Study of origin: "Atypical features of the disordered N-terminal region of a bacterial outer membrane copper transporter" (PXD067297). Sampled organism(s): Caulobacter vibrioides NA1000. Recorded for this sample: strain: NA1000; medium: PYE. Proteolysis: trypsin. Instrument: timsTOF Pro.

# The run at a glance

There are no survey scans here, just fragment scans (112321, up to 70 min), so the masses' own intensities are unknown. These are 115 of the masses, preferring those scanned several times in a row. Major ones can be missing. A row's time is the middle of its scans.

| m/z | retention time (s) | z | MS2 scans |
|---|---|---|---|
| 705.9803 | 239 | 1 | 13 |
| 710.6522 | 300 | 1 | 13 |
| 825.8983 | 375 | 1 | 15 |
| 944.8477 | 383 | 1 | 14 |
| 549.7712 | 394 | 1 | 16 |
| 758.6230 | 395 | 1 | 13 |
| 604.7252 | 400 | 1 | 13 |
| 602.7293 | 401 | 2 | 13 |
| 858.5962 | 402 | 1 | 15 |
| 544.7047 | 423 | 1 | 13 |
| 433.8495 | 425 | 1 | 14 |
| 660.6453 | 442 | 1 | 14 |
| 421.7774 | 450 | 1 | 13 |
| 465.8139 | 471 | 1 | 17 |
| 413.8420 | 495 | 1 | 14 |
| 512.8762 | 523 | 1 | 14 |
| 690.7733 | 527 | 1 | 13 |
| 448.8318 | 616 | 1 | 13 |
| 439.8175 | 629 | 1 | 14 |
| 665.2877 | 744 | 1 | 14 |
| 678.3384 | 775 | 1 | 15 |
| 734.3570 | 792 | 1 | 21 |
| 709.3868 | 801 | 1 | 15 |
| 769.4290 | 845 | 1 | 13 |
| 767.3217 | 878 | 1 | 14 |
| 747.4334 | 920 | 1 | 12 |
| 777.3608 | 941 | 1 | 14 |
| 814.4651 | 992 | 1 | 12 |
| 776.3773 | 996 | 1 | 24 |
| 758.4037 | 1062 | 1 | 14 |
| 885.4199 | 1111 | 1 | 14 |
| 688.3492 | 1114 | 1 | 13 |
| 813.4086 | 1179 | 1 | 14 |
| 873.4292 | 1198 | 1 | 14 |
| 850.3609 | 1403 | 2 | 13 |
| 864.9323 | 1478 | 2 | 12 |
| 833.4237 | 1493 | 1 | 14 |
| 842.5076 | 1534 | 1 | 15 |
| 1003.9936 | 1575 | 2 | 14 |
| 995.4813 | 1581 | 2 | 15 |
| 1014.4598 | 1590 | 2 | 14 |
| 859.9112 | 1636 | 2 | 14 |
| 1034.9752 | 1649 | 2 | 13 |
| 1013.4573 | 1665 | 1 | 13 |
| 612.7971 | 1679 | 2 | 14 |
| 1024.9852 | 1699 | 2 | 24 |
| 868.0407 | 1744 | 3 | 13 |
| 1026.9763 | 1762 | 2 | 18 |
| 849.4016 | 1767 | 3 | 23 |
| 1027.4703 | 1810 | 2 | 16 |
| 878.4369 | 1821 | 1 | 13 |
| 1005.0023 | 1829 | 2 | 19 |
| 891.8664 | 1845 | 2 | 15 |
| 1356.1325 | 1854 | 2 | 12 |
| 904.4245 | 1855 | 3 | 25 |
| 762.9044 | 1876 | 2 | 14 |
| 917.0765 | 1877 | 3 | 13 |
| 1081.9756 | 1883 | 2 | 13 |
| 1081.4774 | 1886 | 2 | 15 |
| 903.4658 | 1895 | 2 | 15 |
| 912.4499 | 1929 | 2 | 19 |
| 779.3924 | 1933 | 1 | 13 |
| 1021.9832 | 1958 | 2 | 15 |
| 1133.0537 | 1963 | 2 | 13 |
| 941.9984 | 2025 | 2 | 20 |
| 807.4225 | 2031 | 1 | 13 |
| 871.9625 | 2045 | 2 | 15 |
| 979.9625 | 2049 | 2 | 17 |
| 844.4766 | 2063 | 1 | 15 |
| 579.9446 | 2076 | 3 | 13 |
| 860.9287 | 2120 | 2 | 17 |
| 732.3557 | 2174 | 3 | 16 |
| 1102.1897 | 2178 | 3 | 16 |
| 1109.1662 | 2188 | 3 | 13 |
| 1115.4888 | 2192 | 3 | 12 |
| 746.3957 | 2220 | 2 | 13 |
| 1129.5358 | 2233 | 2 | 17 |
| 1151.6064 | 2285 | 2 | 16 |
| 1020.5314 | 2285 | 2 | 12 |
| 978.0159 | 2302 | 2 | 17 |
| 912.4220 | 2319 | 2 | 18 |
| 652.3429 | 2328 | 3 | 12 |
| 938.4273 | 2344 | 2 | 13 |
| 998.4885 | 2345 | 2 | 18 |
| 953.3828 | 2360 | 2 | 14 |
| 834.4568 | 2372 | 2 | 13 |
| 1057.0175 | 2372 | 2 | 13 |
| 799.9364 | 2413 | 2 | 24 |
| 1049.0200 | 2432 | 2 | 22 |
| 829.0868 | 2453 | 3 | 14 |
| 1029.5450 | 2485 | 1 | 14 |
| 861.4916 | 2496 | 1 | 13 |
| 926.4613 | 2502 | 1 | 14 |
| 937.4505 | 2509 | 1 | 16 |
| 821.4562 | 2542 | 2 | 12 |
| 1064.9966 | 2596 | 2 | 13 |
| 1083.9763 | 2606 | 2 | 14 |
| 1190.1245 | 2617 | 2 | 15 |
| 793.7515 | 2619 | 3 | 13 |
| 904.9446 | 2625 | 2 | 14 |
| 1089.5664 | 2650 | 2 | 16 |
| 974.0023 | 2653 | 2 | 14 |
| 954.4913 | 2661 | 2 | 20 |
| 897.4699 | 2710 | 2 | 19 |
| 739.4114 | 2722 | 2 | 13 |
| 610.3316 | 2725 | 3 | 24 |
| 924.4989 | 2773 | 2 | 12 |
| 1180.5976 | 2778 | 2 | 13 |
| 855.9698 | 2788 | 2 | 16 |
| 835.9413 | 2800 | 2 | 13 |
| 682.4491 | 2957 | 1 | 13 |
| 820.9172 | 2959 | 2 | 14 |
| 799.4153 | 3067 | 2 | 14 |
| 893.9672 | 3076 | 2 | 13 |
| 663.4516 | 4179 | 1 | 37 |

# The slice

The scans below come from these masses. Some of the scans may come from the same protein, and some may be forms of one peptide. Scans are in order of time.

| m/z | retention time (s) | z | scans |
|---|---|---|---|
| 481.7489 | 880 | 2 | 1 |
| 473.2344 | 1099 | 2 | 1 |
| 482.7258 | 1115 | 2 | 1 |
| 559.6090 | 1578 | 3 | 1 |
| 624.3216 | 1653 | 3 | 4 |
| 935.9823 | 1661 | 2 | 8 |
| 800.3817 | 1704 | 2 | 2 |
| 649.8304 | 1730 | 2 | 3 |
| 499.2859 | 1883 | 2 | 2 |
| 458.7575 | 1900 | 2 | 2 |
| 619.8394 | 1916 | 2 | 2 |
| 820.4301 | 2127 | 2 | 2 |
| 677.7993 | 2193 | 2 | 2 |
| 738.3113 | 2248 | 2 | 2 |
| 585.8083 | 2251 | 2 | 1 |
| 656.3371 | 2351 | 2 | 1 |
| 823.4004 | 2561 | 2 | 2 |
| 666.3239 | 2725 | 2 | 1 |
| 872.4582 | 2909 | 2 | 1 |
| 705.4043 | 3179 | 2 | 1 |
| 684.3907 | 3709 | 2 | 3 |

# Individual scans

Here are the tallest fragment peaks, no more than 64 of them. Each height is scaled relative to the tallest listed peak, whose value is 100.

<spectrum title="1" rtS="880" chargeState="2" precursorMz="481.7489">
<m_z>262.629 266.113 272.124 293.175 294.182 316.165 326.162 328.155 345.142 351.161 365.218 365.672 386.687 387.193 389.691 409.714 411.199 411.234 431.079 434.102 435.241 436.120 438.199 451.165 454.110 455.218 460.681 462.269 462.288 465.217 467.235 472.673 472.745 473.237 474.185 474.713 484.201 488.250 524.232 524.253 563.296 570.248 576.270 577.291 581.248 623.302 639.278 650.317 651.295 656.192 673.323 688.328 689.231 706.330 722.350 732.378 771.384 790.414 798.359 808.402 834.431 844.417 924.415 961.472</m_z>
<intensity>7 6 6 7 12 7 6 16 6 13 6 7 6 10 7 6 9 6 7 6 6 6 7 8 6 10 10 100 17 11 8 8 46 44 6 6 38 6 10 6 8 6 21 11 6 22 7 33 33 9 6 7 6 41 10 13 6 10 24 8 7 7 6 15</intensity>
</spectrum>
What each peak is: 294.18 is y2, 316.17 is internal-PAF, 326.16 is b6-H2O^2, 365.22 is y3, 462.27 is y4, 472.75 is p-H2O^2, 473.24 is p-NH3^2, 484.20 is b4-NH3, 577.29 is y5, 581.25 is b5-NH3, 651.30 is b6-H2O, 688.33 is y6-H2O, 706.33 is y6, 798.36 is b7-H2O, 834.43 is y7
Top candidate: QKEDPAFK [99%]
Source protein: Arginine--tRNA ligase (argS, B8H4W0)

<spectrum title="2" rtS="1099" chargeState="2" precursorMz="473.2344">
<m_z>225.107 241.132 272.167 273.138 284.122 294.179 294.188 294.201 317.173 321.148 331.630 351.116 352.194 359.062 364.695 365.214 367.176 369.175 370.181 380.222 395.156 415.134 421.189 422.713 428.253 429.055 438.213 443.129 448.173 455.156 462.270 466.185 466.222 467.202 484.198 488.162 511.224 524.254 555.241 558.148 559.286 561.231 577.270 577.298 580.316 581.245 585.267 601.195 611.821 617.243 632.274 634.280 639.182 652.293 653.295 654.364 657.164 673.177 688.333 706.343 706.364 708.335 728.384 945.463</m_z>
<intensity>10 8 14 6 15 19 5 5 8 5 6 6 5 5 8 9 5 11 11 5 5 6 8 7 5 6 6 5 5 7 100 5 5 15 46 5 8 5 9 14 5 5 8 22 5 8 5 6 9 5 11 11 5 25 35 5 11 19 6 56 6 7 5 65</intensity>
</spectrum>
Against scan 1, this peptide measures about 17.03 Da lighter. Shared peaks include that scan's y2, y3, y4, y5 and y6.
What each peak is: 284.12 is internal-DPA, 294.18 is y2, 365.21 is y3, 369.18 is b3, 462.27 is y4, 466.19 is b4-H2O, 484.20 is b4, 559.29 is y5-H2O, 577.30 is y5, 634.28 is b6-H2O, 652.29 is b6, 688.33 is y6-H2O, 706.34 is y6, 945.46 is p
Top candidate: (-17.03)-QKEDPAFK [99%]
Source protein: Arginine--tRNA ligase (argS, B8H4W0)

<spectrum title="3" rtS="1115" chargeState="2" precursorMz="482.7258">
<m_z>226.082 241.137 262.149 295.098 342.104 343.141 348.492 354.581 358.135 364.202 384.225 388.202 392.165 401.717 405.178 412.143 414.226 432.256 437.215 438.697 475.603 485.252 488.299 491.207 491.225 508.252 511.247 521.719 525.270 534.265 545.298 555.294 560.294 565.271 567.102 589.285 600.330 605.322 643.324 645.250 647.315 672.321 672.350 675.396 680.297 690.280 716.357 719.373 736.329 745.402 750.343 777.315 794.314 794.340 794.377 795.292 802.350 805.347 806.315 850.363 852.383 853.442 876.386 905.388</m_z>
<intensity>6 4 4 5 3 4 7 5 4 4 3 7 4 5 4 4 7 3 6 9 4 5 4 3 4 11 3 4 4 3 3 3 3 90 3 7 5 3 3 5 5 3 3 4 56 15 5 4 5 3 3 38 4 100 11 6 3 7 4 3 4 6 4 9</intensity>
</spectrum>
What each peak is: 358.14 is internal-NDGA, 437.22 is y3, 438.70 is y8-NH3^2, 491.23 is y4-NH3, 508.25 is y4, 565.27 is y5, 680.30 is y6, 777.32 is y7-NH3, 794.34 is y7, 876.39 is y8-NH3
Top candidate: AVNDGAFDR [99%]
Source protein: CRP-family transcription regulator FtrB (ftrB, A0A0H3C866)

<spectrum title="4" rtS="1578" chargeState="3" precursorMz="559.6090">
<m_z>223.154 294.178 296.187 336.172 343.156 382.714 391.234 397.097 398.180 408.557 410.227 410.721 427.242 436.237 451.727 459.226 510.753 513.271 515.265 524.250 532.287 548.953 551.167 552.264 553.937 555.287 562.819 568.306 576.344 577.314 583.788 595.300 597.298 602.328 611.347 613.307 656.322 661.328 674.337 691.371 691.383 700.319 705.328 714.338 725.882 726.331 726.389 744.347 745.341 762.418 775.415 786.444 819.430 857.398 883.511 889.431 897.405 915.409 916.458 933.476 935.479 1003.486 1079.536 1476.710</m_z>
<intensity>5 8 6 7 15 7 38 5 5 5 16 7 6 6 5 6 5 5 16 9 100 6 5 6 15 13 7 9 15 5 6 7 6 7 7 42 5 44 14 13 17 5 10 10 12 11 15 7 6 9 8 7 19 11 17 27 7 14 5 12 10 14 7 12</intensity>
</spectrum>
What each peak is: 223.15 is a2, 294.18 is y2, 391.23 is y3, 410.23 is y8^2, 524.25 is y10-NH3^2, 553.94 is p-NH3^3, 576.34 is y5, 595.30 is b6-H2O, 613.31 is b6, 691.38 is y6, 705.33 is y14-NH3^2, 726.33 is b7-H2O, 744.35 is b7, 762.42 is y7, 819.43 is y8, 897.41 is b9-H2O, 915.41 is b9, 916.46 is y9-NH3, 933.48 is y9
Top candidate: HIGFGTMNGADGKPFK [99%]
Source protein: Arginine--tRNA ligase (argS, B8H4W0)

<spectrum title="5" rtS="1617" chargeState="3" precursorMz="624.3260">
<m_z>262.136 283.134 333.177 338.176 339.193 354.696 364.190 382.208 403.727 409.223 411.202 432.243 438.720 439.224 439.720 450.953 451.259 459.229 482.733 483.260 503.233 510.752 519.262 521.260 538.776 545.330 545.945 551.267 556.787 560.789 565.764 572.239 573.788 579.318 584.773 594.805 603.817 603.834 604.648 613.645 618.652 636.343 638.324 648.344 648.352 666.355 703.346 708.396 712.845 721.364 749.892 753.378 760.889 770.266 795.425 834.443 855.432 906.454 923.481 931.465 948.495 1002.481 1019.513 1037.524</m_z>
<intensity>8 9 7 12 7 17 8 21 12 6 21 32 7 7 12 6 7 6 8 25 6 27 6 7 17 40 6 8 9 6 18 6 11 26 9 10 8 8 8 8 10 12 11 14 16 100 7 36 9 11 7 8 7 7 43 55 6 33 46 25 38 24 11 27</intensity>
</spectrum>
What each peak is: 262.14 is y2, 333.18 is y3, 338.18 is b3, 354.70 is y6^2, 382.21 is b8^2, 432.24 is y4, 451.26 is b4, 510.75 is y9-NH3^2, 519.26 is y9^2, 538.78 is b11^2, 545.33 is y5, 573.79 is b12-NH3^2, 579.32 is b6, 594.81 is y11-NH3^2, 618.65 is p-NH3^3, 638.32 is y12-NH3^2, 648.34 is b7-H2O, 666.36 is b7, 708.40 is y6, 760.89 is b15-H2O^2, 795.43 is y7, 834.44 is b9, 906.45 is y8-NH3, 923.48 is y8, 931.47 is b10-NH3, 948.50 is b10, 1019.51 is y9-H2O, 1037.52 is y9
Top candidate: TVHIGASPANQSYLVADK [99%]
Source protein: propionyl-CoA carboxylase (CCNA_02261, A0A0H3CA85)

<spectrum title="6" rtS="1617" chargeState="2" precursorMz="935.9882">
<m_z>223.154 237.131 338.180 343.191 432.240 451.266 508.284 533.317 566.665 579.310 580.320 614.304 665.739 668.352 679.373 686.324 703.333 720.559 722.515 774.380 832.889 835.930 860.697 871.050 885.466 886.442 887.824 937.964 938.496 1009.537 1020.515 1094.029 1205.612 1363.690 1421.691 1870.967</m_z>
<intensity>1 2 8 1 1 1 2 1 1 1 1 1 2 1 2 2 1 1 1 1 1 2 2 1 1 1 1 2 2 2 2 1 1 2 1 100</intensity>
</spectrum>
The same neutral mass as scan 5, at another charge and at about the same time. Recurring here: scan 5's b3, b4 and y4.
What each peak is: 338.18 is b3, 432.24 is y4, 451.27 is b4, 508.28 is b5, 835.93 is y16^2, 885.47 is y17^2, 1020.52 is y9-NH3, 1205.61 is y11, 1363.69 is y13, 1421.69 is b14-H2O, 1870.97 is p
Top candidate: TVHIGASPANQSYLVADK [90%]
Source protein: propionyl-CoA carboxylase (CCNA_02261, A0A0H3CA85)

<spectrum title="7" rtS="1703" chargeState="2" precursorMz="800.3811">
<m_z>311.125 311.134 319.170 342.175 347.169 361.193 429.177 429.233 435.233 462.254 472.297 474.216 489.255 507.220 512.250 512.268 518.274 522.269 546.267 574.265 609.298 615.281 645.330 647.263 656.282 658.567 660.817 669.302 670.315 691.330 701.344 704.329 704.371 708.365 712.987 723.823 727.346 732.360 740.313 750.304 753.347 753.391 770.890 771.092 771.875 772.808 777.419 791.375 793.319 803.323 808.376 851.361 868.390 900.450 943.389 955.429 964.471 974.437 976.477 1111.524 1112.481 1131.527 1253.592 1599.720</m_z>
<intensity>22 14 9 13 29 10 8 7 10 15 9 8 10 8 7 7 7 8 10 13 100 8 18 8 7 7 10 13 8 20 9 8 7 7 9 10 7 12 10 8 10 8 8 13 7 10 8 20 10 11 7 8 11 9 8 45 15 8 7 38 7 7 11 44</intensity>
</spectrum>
What each peak is: 319.17 is a3, 342.18 is internal-AQAA, 347.17 is b3, 489.26 is b5, 512.25 is y5, 518.27 is a6, 546.27 is b6, 609.30 is y6, 645.33 is b7, 691.33 is y14^2, 704.37 is a8, 708.37 is y7, 732.36 is b8, 791.38 is p-H2O^2, 868.39 is y8, 955.43 is y9, 974.44 is b10-NH3, 1111.52 is y11, 1253.59 is y13
Top candidate: FAQAAGVSC(+57.02)VPGHIGE [99%]
Source protein: propionyl-CoA carboxylase (CCNA_02261, A0A0H3CA85)

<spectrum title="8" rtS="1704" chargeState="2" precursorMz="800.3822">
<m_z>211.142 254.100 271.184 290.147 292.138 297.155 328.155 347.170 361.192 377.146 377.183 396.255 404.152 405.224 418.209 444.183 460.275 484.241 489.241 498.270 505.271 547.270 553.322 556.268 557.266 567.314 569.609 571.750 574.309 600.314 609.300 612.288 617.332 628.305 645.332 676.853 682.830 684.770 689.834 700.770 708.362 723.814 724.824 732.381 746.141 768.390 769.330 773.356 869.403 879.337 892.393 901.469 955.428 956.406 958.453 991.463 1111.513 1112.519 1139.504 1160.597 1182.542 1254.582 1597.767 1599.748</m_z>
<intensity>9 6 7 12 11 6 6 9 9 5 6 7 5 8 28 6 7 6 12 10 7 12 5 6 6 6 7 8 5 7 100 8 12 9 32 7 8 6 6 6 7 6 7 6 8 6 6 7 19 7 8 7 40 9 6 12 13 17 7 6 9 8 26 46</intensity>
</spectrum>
Same precursor as scan 7 and at about the same time. Shared peaks include that scan's b3, b7, y6, y7, y9 and y11.
What each peak is: 292.14 is internal-PGH, 347.17 is b3, 405.22 is internal-PGHI, 418.21 is b4, 489.24 is b5, 556.27 is y11^2, 609.30 is y6, 628.31 is b7-NH3, 645.33 is b7, 682.83 is y14-NH3^2, 689.83 is b14-NH3^2, 708.36 is y7, 732.38 is b8, 892.39 is b9, 955.43 is y9, 991.46 is b10, 1111.51 is y11, 1112.52 is y11 M+1, 1182.54 is y12, 1599.75 is p
Top candidate: FAQAAGVSC(+57.02)VPGHIGE [90%]
Source protein: propionyl-CoA carboxylase (CCNA_02261, A0A0H3CA85)

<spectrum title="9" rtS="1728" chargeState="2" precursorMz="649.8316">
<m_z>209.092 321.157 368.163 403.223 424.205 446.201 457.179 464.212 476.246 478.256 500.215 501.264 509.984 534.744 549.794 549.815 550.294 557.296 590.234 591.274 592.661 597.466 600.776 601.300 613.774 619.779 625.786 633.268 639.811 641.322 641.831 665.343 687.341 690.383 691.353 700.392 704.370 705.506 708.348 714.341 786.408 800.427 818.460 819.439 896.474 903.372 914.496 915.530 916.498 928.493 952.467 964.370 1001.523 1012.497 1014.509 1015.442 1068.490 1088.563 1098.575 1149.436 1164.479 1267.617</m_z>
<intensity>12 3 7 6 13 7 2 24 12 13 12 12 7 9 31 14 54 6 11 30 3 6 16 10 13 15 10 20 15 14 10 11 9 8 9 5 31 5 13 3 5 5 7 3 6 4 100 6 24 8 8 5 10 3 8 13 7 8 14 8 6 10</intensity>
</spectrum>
What each peak is: 464.21 is b5-H2O, 476.25 is y4, 501.26 is y9^2, 549.79 is y10^2, 591.27 is y5, 641.32 is p-NH3^2, 687.34 is y6-NH3, 690.38 is b7-H2O, 704.37 is y6, 800.43 is y7-NH3, 896.47 is y8-H2O, 914.50 is y8, 952.47 is b9, 1001.52 is y9, 1098.58 is y10
Top candidate: EAPSPLLDEATR [99%]
Source protein: propionyl-CoA carboxylase (CCNA_02261, A0A0H3CA85)

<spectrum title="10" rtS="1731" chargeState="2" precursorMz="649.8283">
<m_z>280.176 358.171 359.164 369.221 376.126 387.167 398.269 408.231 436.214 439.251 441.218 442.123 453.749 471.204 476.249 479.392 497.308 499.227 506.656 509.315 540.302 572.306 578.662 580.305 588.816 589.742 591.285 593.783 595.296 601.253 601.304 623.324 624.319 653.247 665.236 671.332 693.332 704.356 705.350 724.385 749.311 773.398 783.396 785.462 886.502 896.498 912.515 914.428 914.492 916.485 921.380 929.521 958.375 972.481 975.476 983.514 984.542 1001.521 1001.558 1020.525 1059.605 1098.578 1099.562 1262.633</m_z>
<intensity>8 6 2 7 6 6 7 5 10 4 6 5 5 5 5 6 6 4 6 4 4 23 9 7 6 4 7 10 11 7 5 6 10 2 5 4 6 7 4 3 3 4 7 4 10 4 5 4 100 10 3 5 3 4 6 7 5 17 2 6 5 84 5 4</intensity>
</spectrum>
Same precursor as scan 9 and at about the same time. The peaks in common include that scan's y4, y6, y8, y9 and y10.
What each peak is: 439.25 is internal-PLLD, 476.25 is y4, 704.36 is y6, 914.49 is y8, 983.51 is y9-H2O, 1001.52 is y9, 1098.58 is y10
Top candidate: EAPSPLLDEATR [75%]
Source protein: propionyl-CoA carboxylase (CCNA_02261, A0A0H3CA85), if the peptide is right

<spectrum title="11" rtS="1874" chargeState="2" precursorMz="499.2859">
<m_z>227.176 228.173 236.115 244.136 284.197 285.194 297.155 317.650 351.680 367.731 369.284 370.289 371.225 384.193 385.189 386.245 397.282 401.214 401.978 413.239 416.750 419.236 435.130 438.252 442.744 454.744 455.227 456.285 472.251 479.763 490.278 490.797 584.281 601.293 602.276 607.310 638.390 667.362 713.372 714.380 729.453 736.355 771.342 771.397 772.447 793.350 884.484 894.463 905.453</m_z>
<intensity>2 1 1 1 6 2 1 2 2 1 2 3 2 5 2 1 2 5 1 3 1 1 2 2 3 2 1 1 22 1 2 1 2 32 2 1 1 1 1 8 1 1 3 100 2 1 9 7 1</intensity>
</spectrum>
What each peak is: 227.18 is b2, 284.20 is b3, 369.28 is a4, 397.28 is b4, 401.21 is y3, 413.24 is internal-LGIE, 442.74 is y8^2, 455.23 is y4-NH3, 472.25 is y4, 490.28 is p-H2O^2, 601.29 is y5, 714.38 is y6, 771.40 is y7, 884.48 is y8
Top candidate: LLGIEAPER [99%]
Source protein: Arginine--tRNA ligase (argS, B8H4W0)

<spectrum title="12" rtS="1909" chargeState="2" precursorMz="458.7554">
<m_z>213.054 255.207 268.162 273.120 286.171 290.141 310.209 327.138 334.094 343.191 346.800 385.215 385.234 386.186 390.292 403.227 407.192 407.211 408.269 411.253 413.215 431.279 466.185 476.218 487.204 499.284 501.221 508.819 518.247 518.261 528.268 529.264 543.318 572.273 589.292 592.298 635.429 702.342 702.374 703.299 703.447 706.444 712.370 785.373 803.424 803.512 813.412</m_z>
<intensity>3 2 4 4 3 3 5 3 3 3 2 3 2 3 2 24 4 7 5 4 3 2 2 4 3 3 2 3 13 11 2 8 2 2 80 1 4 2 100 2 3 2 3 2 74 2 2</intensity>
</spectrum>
What each peak is: 273.12 is y2-NH3, 290.14 is y2, 310.21 is b3-H2O, 385.22 is y3-H2O, 403.23 is y3, 501.22 is y4-NH3, 518.26 is y4, 572.27 is y5-NH3, 589.29 is y5, 702.37 is y6, 803.42 is y7
Top candidate: ITLADLDR [99%]
Source protein: Arginine--tRNA ligase (argS, B8H4W0)

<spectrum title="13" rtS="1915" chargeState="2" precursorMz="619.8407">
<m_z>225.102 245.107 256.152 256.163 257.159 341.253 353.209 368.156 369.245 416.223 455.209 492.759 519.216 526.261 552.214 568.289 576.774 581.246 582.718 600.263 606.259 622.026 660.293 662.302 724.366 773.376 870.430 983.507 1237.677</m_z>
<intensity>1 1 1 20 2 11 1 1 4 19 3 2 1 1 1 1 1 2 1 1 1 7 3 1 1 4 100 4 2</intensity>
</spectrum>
What each peak is: 256.16 is b3, 341.25 is a4, 369.25 is b4, 416.22 is y4, 455.21 is internal-PIED, 660.29 is y6, 773.38 is y7, 870.43 is y8, 983.51 is y9
Top candidate: LAAIPIEDPGSR [90%]
Source protein: Orotate phosphoribosyltransferase (pyrE, B8H621)

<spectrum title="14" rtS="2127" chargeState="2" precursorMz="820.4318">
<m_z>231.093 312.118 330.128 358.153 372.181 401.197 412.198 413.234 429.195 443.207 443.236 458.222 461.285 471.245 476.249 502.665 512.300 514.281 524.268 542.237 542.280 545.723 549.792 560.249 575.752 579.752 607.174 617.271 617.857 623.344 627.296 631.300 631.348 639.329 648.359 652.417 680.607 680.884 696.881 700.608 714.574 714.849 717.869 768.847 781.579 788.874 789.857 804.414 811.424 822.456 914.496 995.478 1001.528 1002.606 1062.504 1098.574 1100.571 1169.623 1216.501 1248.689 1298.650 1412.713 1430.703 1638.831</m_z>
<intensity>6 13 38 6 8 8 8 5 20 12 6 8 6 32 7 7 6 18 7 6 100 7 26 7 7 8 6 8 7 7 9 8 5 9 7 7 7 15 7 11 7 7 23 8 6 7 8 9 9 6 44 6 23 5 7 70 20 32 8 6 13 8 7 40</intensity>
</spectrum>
Against scan 9, this peptide measures about 341.20 Da heavier. Recurring here: scan 9's y4, y8, y9, y10 and y10^2.
What each peak is: 312.12 is internal-EEA-H2O, 330.13 is internal-EEA, 429.20 is internal-LDEA, 471.25 is b4, 476.25 is y4, 524.27 is b5-H2O, 542.28 is b5, 549.79 is y10^2, 623.34 is internal-PSPLLD, 639.33 is b6, 811.42 is p-H2O^2, 914.50 is y8, 1001.53 is y9, 1098.57 is y10, 1169.62 is y11, 1298.65 is y12
Top candidate: VIEEAPSPLLDEATR [90%]
Source protein: propionyl-CoA carboxylase (CCNA_02261, A0A0H3CA85)

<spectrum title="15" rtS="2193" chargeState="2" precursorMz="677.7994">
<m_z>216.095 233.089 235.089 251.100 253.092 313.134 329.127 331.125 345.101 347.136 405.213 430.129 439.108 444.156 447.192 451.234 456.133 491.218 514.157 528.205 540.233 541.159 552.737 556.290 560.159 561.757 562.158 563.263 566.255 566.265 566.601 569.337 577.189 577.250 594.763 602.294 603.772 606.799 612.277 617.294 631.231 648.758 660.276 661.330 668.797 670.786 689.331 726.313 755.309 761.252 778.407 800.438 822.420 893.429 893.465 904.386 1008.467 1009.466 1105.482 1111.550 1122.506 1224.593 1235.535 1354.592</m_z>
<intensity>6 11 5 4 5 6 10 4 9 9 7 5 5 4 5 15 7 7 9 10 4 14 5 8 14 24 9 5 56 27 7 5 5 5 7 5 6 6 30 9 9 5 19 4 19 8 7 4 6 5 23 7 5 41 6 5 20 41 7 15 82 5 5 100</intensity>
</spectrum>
What each peak is: 329.13 is b3-H2O, 331.13 is internal-TND, 345.10 is internal-NDD, 347.14 is b3, 444.16 is b4-H2O, 451.23 is y3, 560.16 is b5-NH3, 561.76 is y9^2, 566.26 is y4, 577.19 is b5, 603.77 is y10-NH3^2, 612.28 is y10^2, 661.33 is y5-H2O, 668.80 is p-H2O^2, 778.41 is y6, 893.43 is y7, 904.39 is b8, 1008.47 is y8, 1105.48 is y9-NH3, 1122.51 is y9, 1354.59 is p
Top candidate: MTNDDVLDEFR [99%]
Source protein: Orotate phosphoribosyltransferase (pyrE, B8H621)

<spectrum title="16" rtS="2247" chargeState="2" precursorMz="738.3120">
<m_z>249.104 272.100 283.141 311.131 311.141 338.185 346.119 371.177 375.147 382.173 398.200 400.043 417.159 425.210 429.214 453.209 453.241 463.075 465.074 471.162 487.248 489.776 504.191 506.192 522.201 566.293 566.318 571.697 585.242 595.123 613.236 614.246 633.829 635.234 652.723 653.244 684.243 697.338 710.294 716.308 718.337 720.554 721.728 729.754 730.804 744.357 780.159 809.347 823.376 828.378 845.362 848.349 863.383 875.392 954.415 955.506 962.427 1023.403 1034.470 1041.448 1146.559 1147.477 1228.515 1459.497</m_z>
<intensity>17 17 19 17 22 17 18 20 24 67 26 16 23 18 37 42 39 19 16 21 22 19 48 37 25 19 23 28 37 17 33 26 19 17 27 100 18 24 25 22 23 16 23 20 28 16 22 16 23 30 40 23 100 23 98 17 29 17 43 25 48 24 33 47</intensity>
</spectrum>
What each peak is: 249.10 is y2, 283.14 is a2, 311.14 is b2, 346.12 is y3-H2O, 375.15 is internal-SADT, 382.17 is b3, 417.16 is y4-H2O, 429.21 is internal-PIMS, 453.21 is b4, 504.19 is y5-H2O, 522.20 is y5, 585.24 is a5, 613.24 is b5, 635.23 is y6-H2O, 653.24 is y6, 710.29 is b6, 823.38 is b7, 845.36 is y8-H2O, 863.38 is y8, 954.42 is b8, 1023.40 is y9, 1041.45 is b9, 1147.48 is y11-H2O
Top candidate: FYAAC(+57.02)PIMSADTE [99%]
Source protein: Arginine--tRNA ligase (argS, B8H4W0)

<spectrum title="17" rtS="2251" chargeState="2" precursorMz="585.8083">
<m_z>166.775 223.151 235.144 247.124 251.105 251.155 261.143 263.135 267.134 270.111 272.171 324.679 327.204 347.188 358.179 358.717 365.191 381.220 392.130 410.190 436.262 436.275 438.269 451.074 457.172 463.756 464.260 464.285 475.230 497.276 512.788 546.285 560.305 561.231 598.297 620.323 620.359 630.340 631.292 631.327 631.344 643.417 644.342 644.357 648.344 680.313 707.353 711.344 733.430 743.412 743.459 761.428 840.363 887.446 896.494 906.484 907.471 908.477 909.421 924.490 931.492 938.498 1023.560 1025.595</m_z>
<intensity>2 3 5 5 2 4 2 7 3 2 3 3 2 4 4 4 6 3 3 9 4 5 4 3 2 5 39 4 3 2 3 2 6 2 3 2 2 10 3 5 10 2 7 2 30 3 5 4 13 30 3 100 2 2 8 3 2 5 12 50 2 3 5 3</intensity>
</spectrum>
What each peak is: 223.15 is a2, 247.12 is y2, 324.68 is b6^2, 327.20 is internal-LNV, 347.19 is b3-H2O, 365.19 is b3, 381.22 is b7^2, 410.19 is y3, 436.26 is a4, 464.26 is b4, 560.31 is internal-PSIYV, 630.34 is b6-H2O, 631.33 is b6-NH3, 648.34 is b6, 707.35 is y6, 733.43 is a7, 743.41 is b7-H2O, 761.43 is b7, 896.49 is a8, 906.48 is b8-H2O, 907.47 is b8-NH3, 924.49 is b8, 1023.56 is b9
Top candidate: HLNVPSIYVE [99%]
Source protein: Orotate phosphoribosyltransferase (pyrE, B8H621)

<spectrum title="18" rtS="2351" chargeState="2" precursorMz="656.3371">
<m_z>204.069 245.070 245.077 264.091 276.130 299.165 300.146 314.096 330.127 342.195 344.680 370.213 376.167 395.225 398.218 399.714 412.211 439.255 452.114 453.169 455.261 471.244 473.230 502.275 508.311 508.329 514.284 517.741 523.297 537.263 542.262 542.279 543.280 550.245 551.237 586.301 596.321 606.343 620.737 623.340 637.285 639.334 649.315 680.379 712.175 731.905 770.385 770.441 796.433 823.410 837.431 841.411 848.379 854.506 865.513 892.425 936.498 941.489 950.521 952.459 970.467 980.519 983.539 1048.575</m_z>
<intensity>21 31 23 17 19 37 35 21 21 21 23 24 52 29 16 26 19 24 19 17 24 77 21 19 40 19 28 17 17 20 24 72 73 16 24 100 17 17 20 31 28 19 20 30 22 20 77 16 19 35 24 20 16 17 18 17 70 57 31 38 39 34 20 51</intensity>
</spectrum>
Relative to scan 14, the neutral mass is about 328.19 Da lighter. Recurring here: that scan's b4, b5 and b6. Shifted by that mass: that scan's y8 to 586.30 (y5 here), y10 to 770.39 (y7 here), y12 to 970.47 (y9 here).
What each peak is: 245.08 is y2-H2O, 330.13 is internal-EEA, 342.20 is b3, 376.17 is y3, 395.23 is internal-PSPL, 439.26 is internal-PLLD, 471.24 is b4, 508.31 is internal-PSPLL, 514.28 is a5, 542.28 is b5, 586.30 is y5, 623.34 is internal-PSPLLD, 639.33 is b6, 770.39 is y7, 823.41 is b8, 841.41 is y8, 936.50 is b9, 952.46 is y9-H2O, 970.47 is y9
Top candidate: VIEEAPSPLLDE [99%]
Source protein: propionyl-CoA carboxylase (CCNA_02261, A0A0H3CA85)

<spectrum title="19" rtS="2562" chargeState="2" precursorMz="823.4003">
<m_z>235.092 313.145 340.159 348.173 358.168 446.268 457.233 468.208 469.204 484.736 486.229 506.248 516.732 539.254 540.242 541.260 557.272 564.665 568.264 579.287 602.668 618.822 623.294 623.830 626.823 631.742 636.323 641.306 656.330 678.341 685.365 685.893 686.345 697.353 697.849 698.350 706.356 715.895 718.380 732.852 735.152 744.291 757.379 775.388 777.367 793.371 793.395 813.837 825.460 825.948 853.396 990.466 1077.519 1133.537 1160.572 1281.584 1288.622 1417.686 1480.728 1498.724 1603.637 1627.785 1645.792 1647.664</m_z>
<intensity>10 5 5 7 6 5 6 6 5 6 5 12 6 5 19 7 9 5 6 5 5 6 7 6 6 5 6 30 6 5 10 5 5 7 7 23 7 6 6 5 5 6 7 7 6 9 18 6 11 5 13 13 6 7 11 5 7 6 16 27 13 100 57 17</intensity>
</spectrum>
What each peak is: 235.09 is y2, 340.16 is b4-H2O, 348.17 is y3, 358.17 is b4, 469.20 is b5-NH3, 486.23 is b5, 539.25 is b6-H2O, 540.24 is b6-NH3, 557.27 is b6, 641.31 is b13-NH3^2, 656.33 is b7, 697.35 is b14-H2O^2, 697.85 is b14-NH3^2, 706.36 is b14^2, 775.39 is b8-H2O, 793.40 is b8, 853.40 is y8, 990.47 is y9, 1077.52 is b11-NH3, 1133.54 is b12-H2O, 1160.57 is y11, 1281.58 is b13-NH3, 1288.62 is y12, 1480.73 is b15-H2O, 1498.72 is b15, 1645.79 is p
Top candidate: QTGAQAVHPGFGFLSE [99%]
Source protein: propionyl-CoA carboxylase (CCNA_02261, A0A0H3CA85)

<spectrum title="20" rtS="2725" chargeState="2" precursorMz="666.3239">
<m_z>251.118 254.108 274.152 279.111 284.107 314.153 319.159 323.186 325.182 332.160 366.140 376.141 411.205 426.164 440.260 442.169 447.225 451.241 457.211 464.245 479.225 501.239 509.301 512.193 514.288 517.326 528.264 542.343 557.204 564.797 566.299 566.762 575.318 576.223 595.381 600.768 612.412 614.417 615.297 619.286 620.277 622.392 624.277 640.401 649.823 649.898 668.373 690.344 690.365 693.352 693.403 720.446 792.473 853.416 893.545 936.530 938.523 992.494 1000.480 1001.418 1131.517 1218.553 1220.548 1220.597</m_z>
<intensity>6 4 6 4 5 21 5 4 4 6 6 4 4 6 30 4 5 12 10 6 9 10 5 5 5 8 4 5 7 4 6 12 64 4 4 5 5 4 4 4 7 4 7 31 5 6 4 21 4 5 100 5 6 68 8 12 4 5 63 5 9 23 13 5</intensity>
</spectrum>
What each peak is: 314.15 is b3-H2O, 332.16 is b3, 426.16 is internal-FYD, 457.21 is internal-DPMI, 479.23 is b4, 557.20 is internal-MFYD, 575.32 is y5, 600.77 is y10-H2O^2, 624.28 is b5-H2O, 690.34 is y6, 853.42 is y7, 1000.48 is y8, 1131.52 is y9, 1218.55 is y10
Top candidate: ISMFYDPMISK [99%]
Source protein: propionyl-CoA carboxylase (CCNA_02261, A0A0H3CA85)

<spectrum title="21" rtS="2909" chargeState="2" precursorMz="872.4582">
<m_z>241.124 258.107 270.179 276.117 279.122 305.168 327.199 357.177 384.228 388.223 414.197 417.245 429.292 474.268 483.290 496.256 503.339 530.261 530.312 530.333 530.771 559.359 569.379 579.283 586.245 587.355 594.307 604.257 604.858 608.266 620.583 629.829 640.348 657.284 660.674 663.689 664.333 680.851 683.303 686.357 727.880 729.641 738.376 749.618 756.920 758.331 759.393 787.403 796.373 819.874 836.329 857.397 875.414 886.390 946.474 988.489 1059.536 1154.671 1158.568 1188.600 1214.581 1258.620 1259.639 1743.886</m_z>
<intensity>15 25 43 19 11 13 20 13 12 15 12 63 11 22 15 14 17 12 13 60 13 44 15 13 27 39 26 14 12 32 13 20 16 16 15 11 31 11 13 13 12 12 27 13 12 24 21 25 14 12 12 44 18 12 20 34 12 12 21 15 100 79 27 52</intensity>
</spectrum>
What each peak is: 270.18 is b3, 417.25 is b4, 530.33 is b5, 559.36 is a6, 579.28 is y12^2, 587.36 is b6, 608.27 is y6, 664.33 is y14^2, 787.40 is y16^2, 946.47 is y10, 1214.58 is y13
Top candidate: GIVFIGPNPGAISAMGDK [85%]
Source protein: propionyl-CoA carboxylase (CCNA_02261, A0A0H3CA85)

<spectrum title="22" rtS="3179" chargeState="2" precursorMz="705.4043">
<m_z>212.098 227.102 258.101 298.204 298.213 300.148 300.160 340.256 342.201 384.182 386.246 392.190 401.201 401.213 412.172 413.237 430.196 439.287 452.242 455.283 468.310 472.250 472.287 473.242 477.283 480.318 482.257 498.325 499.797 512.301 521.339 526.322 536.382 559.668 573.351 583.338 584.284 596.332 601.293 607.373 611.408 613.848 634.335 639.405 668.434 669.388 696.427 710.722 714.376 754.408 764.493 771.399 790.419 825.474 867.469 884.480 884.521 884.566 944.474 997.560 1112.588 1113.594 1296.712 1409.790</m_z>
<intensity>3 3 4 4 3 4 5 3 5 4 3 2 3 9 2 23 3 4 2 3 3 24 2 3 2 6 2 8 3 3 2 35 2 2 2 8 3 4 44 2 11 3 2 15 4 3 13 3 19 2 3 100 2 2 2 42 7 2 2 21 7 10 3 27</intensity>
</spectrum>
Against scan 11, this peptide measures about 412.24 Da heavier. The peaks in common include scan 11's y3, y4, y5, y6, y7 and y8. Shifted by that mass: that scan's b2 to 639.41 (b6 here), b3 to 696.43 (b7 here).
What each peak is: 227.10 is internal-PE, 298.21 is b3, 342.20 is internal-LDL, 384.18 is y3-NH3, 401.21 is y3, 413.24 is b4, 455.28 is internal-LDLL, 472.25 is y4, 498.33 is a5, 526.32 is b5, 601.29 is y5, 611.41 is a6, 639.41 is b6, 668.43 is a7, 696.43 is b7, 714.38 is y6, 771.40 is y7, 884.48 is y8, 997.56 is y9, 1112.59 is y10, 1296.71 is y12, 1409.79 is p
Top candidate: LALDLLGIEAPER [99%]
Source protein: Arginine--tRNA ligase (argS, B8H4W0)

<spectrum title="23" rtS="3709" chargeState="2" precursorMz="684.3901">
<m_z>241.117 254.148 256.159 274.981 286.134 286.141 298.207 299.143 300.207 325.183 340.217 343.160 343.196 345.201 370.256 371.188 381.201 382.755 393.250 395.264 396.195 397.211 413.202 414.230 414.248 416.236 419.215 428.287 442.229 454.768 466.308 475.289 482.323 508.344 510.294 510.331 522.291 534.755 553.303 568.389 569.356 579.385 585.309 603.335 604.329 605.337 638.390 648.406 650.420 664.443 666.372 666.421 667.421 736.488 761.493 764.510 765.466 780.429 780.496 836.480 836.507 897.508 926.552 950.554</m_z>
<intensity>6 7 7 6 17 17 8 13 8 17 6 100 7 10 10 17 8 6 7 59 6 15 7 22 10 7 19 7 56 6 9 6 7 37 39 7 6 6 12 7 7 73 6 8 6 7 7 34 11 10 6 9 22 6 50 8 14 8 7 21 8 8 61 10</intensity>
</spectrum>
What each peak is: 254.15 is internal-GVP, 286.14 is b3, 343.16 is b4, 343.20 is internal-ALAS, 395.26 is internal-PLIA, 419.22 is y4, 442.23 is b5, 579.39 is internal-PLIALA, 603.34 is y6, 765.47 is b8, 836.48 is b9, 926.55 is y9
Top candidate: ADVGVPLIALASLE [65%]
Source protein: Orotate phosphoribosyltransferase (pyrE, B8H621), if the peptide is right

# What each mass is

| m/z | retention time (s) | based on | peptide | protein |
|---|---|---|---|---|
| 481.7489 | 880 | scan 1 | QKEDPAFK | argS |
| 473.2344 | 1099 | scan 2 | (-17.03)-QKEDPAFK | argS |
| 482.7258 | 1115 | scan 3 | AVNDGAFDR | ftrB |
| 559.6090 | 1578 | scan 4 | HIGFGTMNGADGKPFK | argS |
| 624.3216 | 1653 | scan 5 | TVHIGASPANQSYLVADK | propionyl-CoA carboxylase (A0A0H3CA85) |
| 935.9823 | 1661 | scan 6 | TVHIGASPANQSYLVADK | propionyl-CoA carboxylase (A0A0H3CA85) |
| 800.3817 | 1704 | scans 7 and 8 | FAQAAGVSC(+57.02)VPGHIGE | propionyl-CoA carboxylase (A0A0H3CA85) |
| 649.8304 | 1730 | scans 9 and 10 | EAPSPLLDEATR | propionyl-CoA carboxylase (A0A0H3CA85) |
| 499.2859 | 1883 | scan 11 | LLGIEAPER | argS |
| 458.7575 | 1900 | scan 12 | ITLADLDR | argS |
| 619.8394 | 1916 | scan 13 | LAAIPIEDPGSR | pyrE |
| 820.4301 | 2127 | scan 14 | VIEEAPSPLLDEATR | propionyl-CoA carboxylase (A0A0H3CA85) |
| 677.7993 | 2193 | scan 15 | MTNDDVLDEFR | pyrE |
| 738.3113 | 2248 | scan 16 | FYAAC(+57.02)PIMSADTE | argS |
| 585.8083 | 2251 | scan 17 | HLNVPSIYVE | pyrE |
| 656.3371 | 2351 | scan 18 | VIEEAPSPLLDE | propionyl-CoA carboxylase (A0A0H3CA85) |
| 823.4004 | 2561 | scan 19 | QTGAQAVHPGFGFLSE | propionyl-CoA carboxylase (A0A0H3CA85) |
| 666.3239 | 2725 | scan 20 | ISMFYDPMISK | propionyl-CoA carboxylase (A0A0H3CA85) |
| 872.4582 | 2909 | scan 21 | GIVFIGPNPGAISAMGDK | propionyl-CoA carboxylase (A0A0H3CA85) |
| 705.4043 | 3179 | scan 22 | LALDLLGIEAPER | argS |
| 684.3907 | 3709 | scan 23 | ADVGVPLIALASLE (uncertain) | pyrE, if the peptide is right |

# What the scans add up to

- Scans 1, 2, 4, 11, 12, 16 and 22: 6 peptides of Arginine--tRNA ligase (argS, B8H4W0). These scans cover residues 211-218, 227-234, 389-404, 556-568 and 587-599 of its 600 residues.
- Scans 5, 6, 7, 8, 9, 14, 18, 19, 20 and 21: 8 peptides of propionyl-CoA carboxylase (CCNA_02261, A0A0H3CA85). These scans cover residues 48-65, 72-87, 99-116, 122-137, 238-252 and 387-397 of its 669 residues. Scan 10 may belong here too.
- Scans 13, 15 and 17: 3 peptides of Orotate phosphoribosyltransferase (pyrE, B8H621). These scans cover residues 1-11, 83-92 and 179-190 of its 194 residues. Scan 23 may belong here too.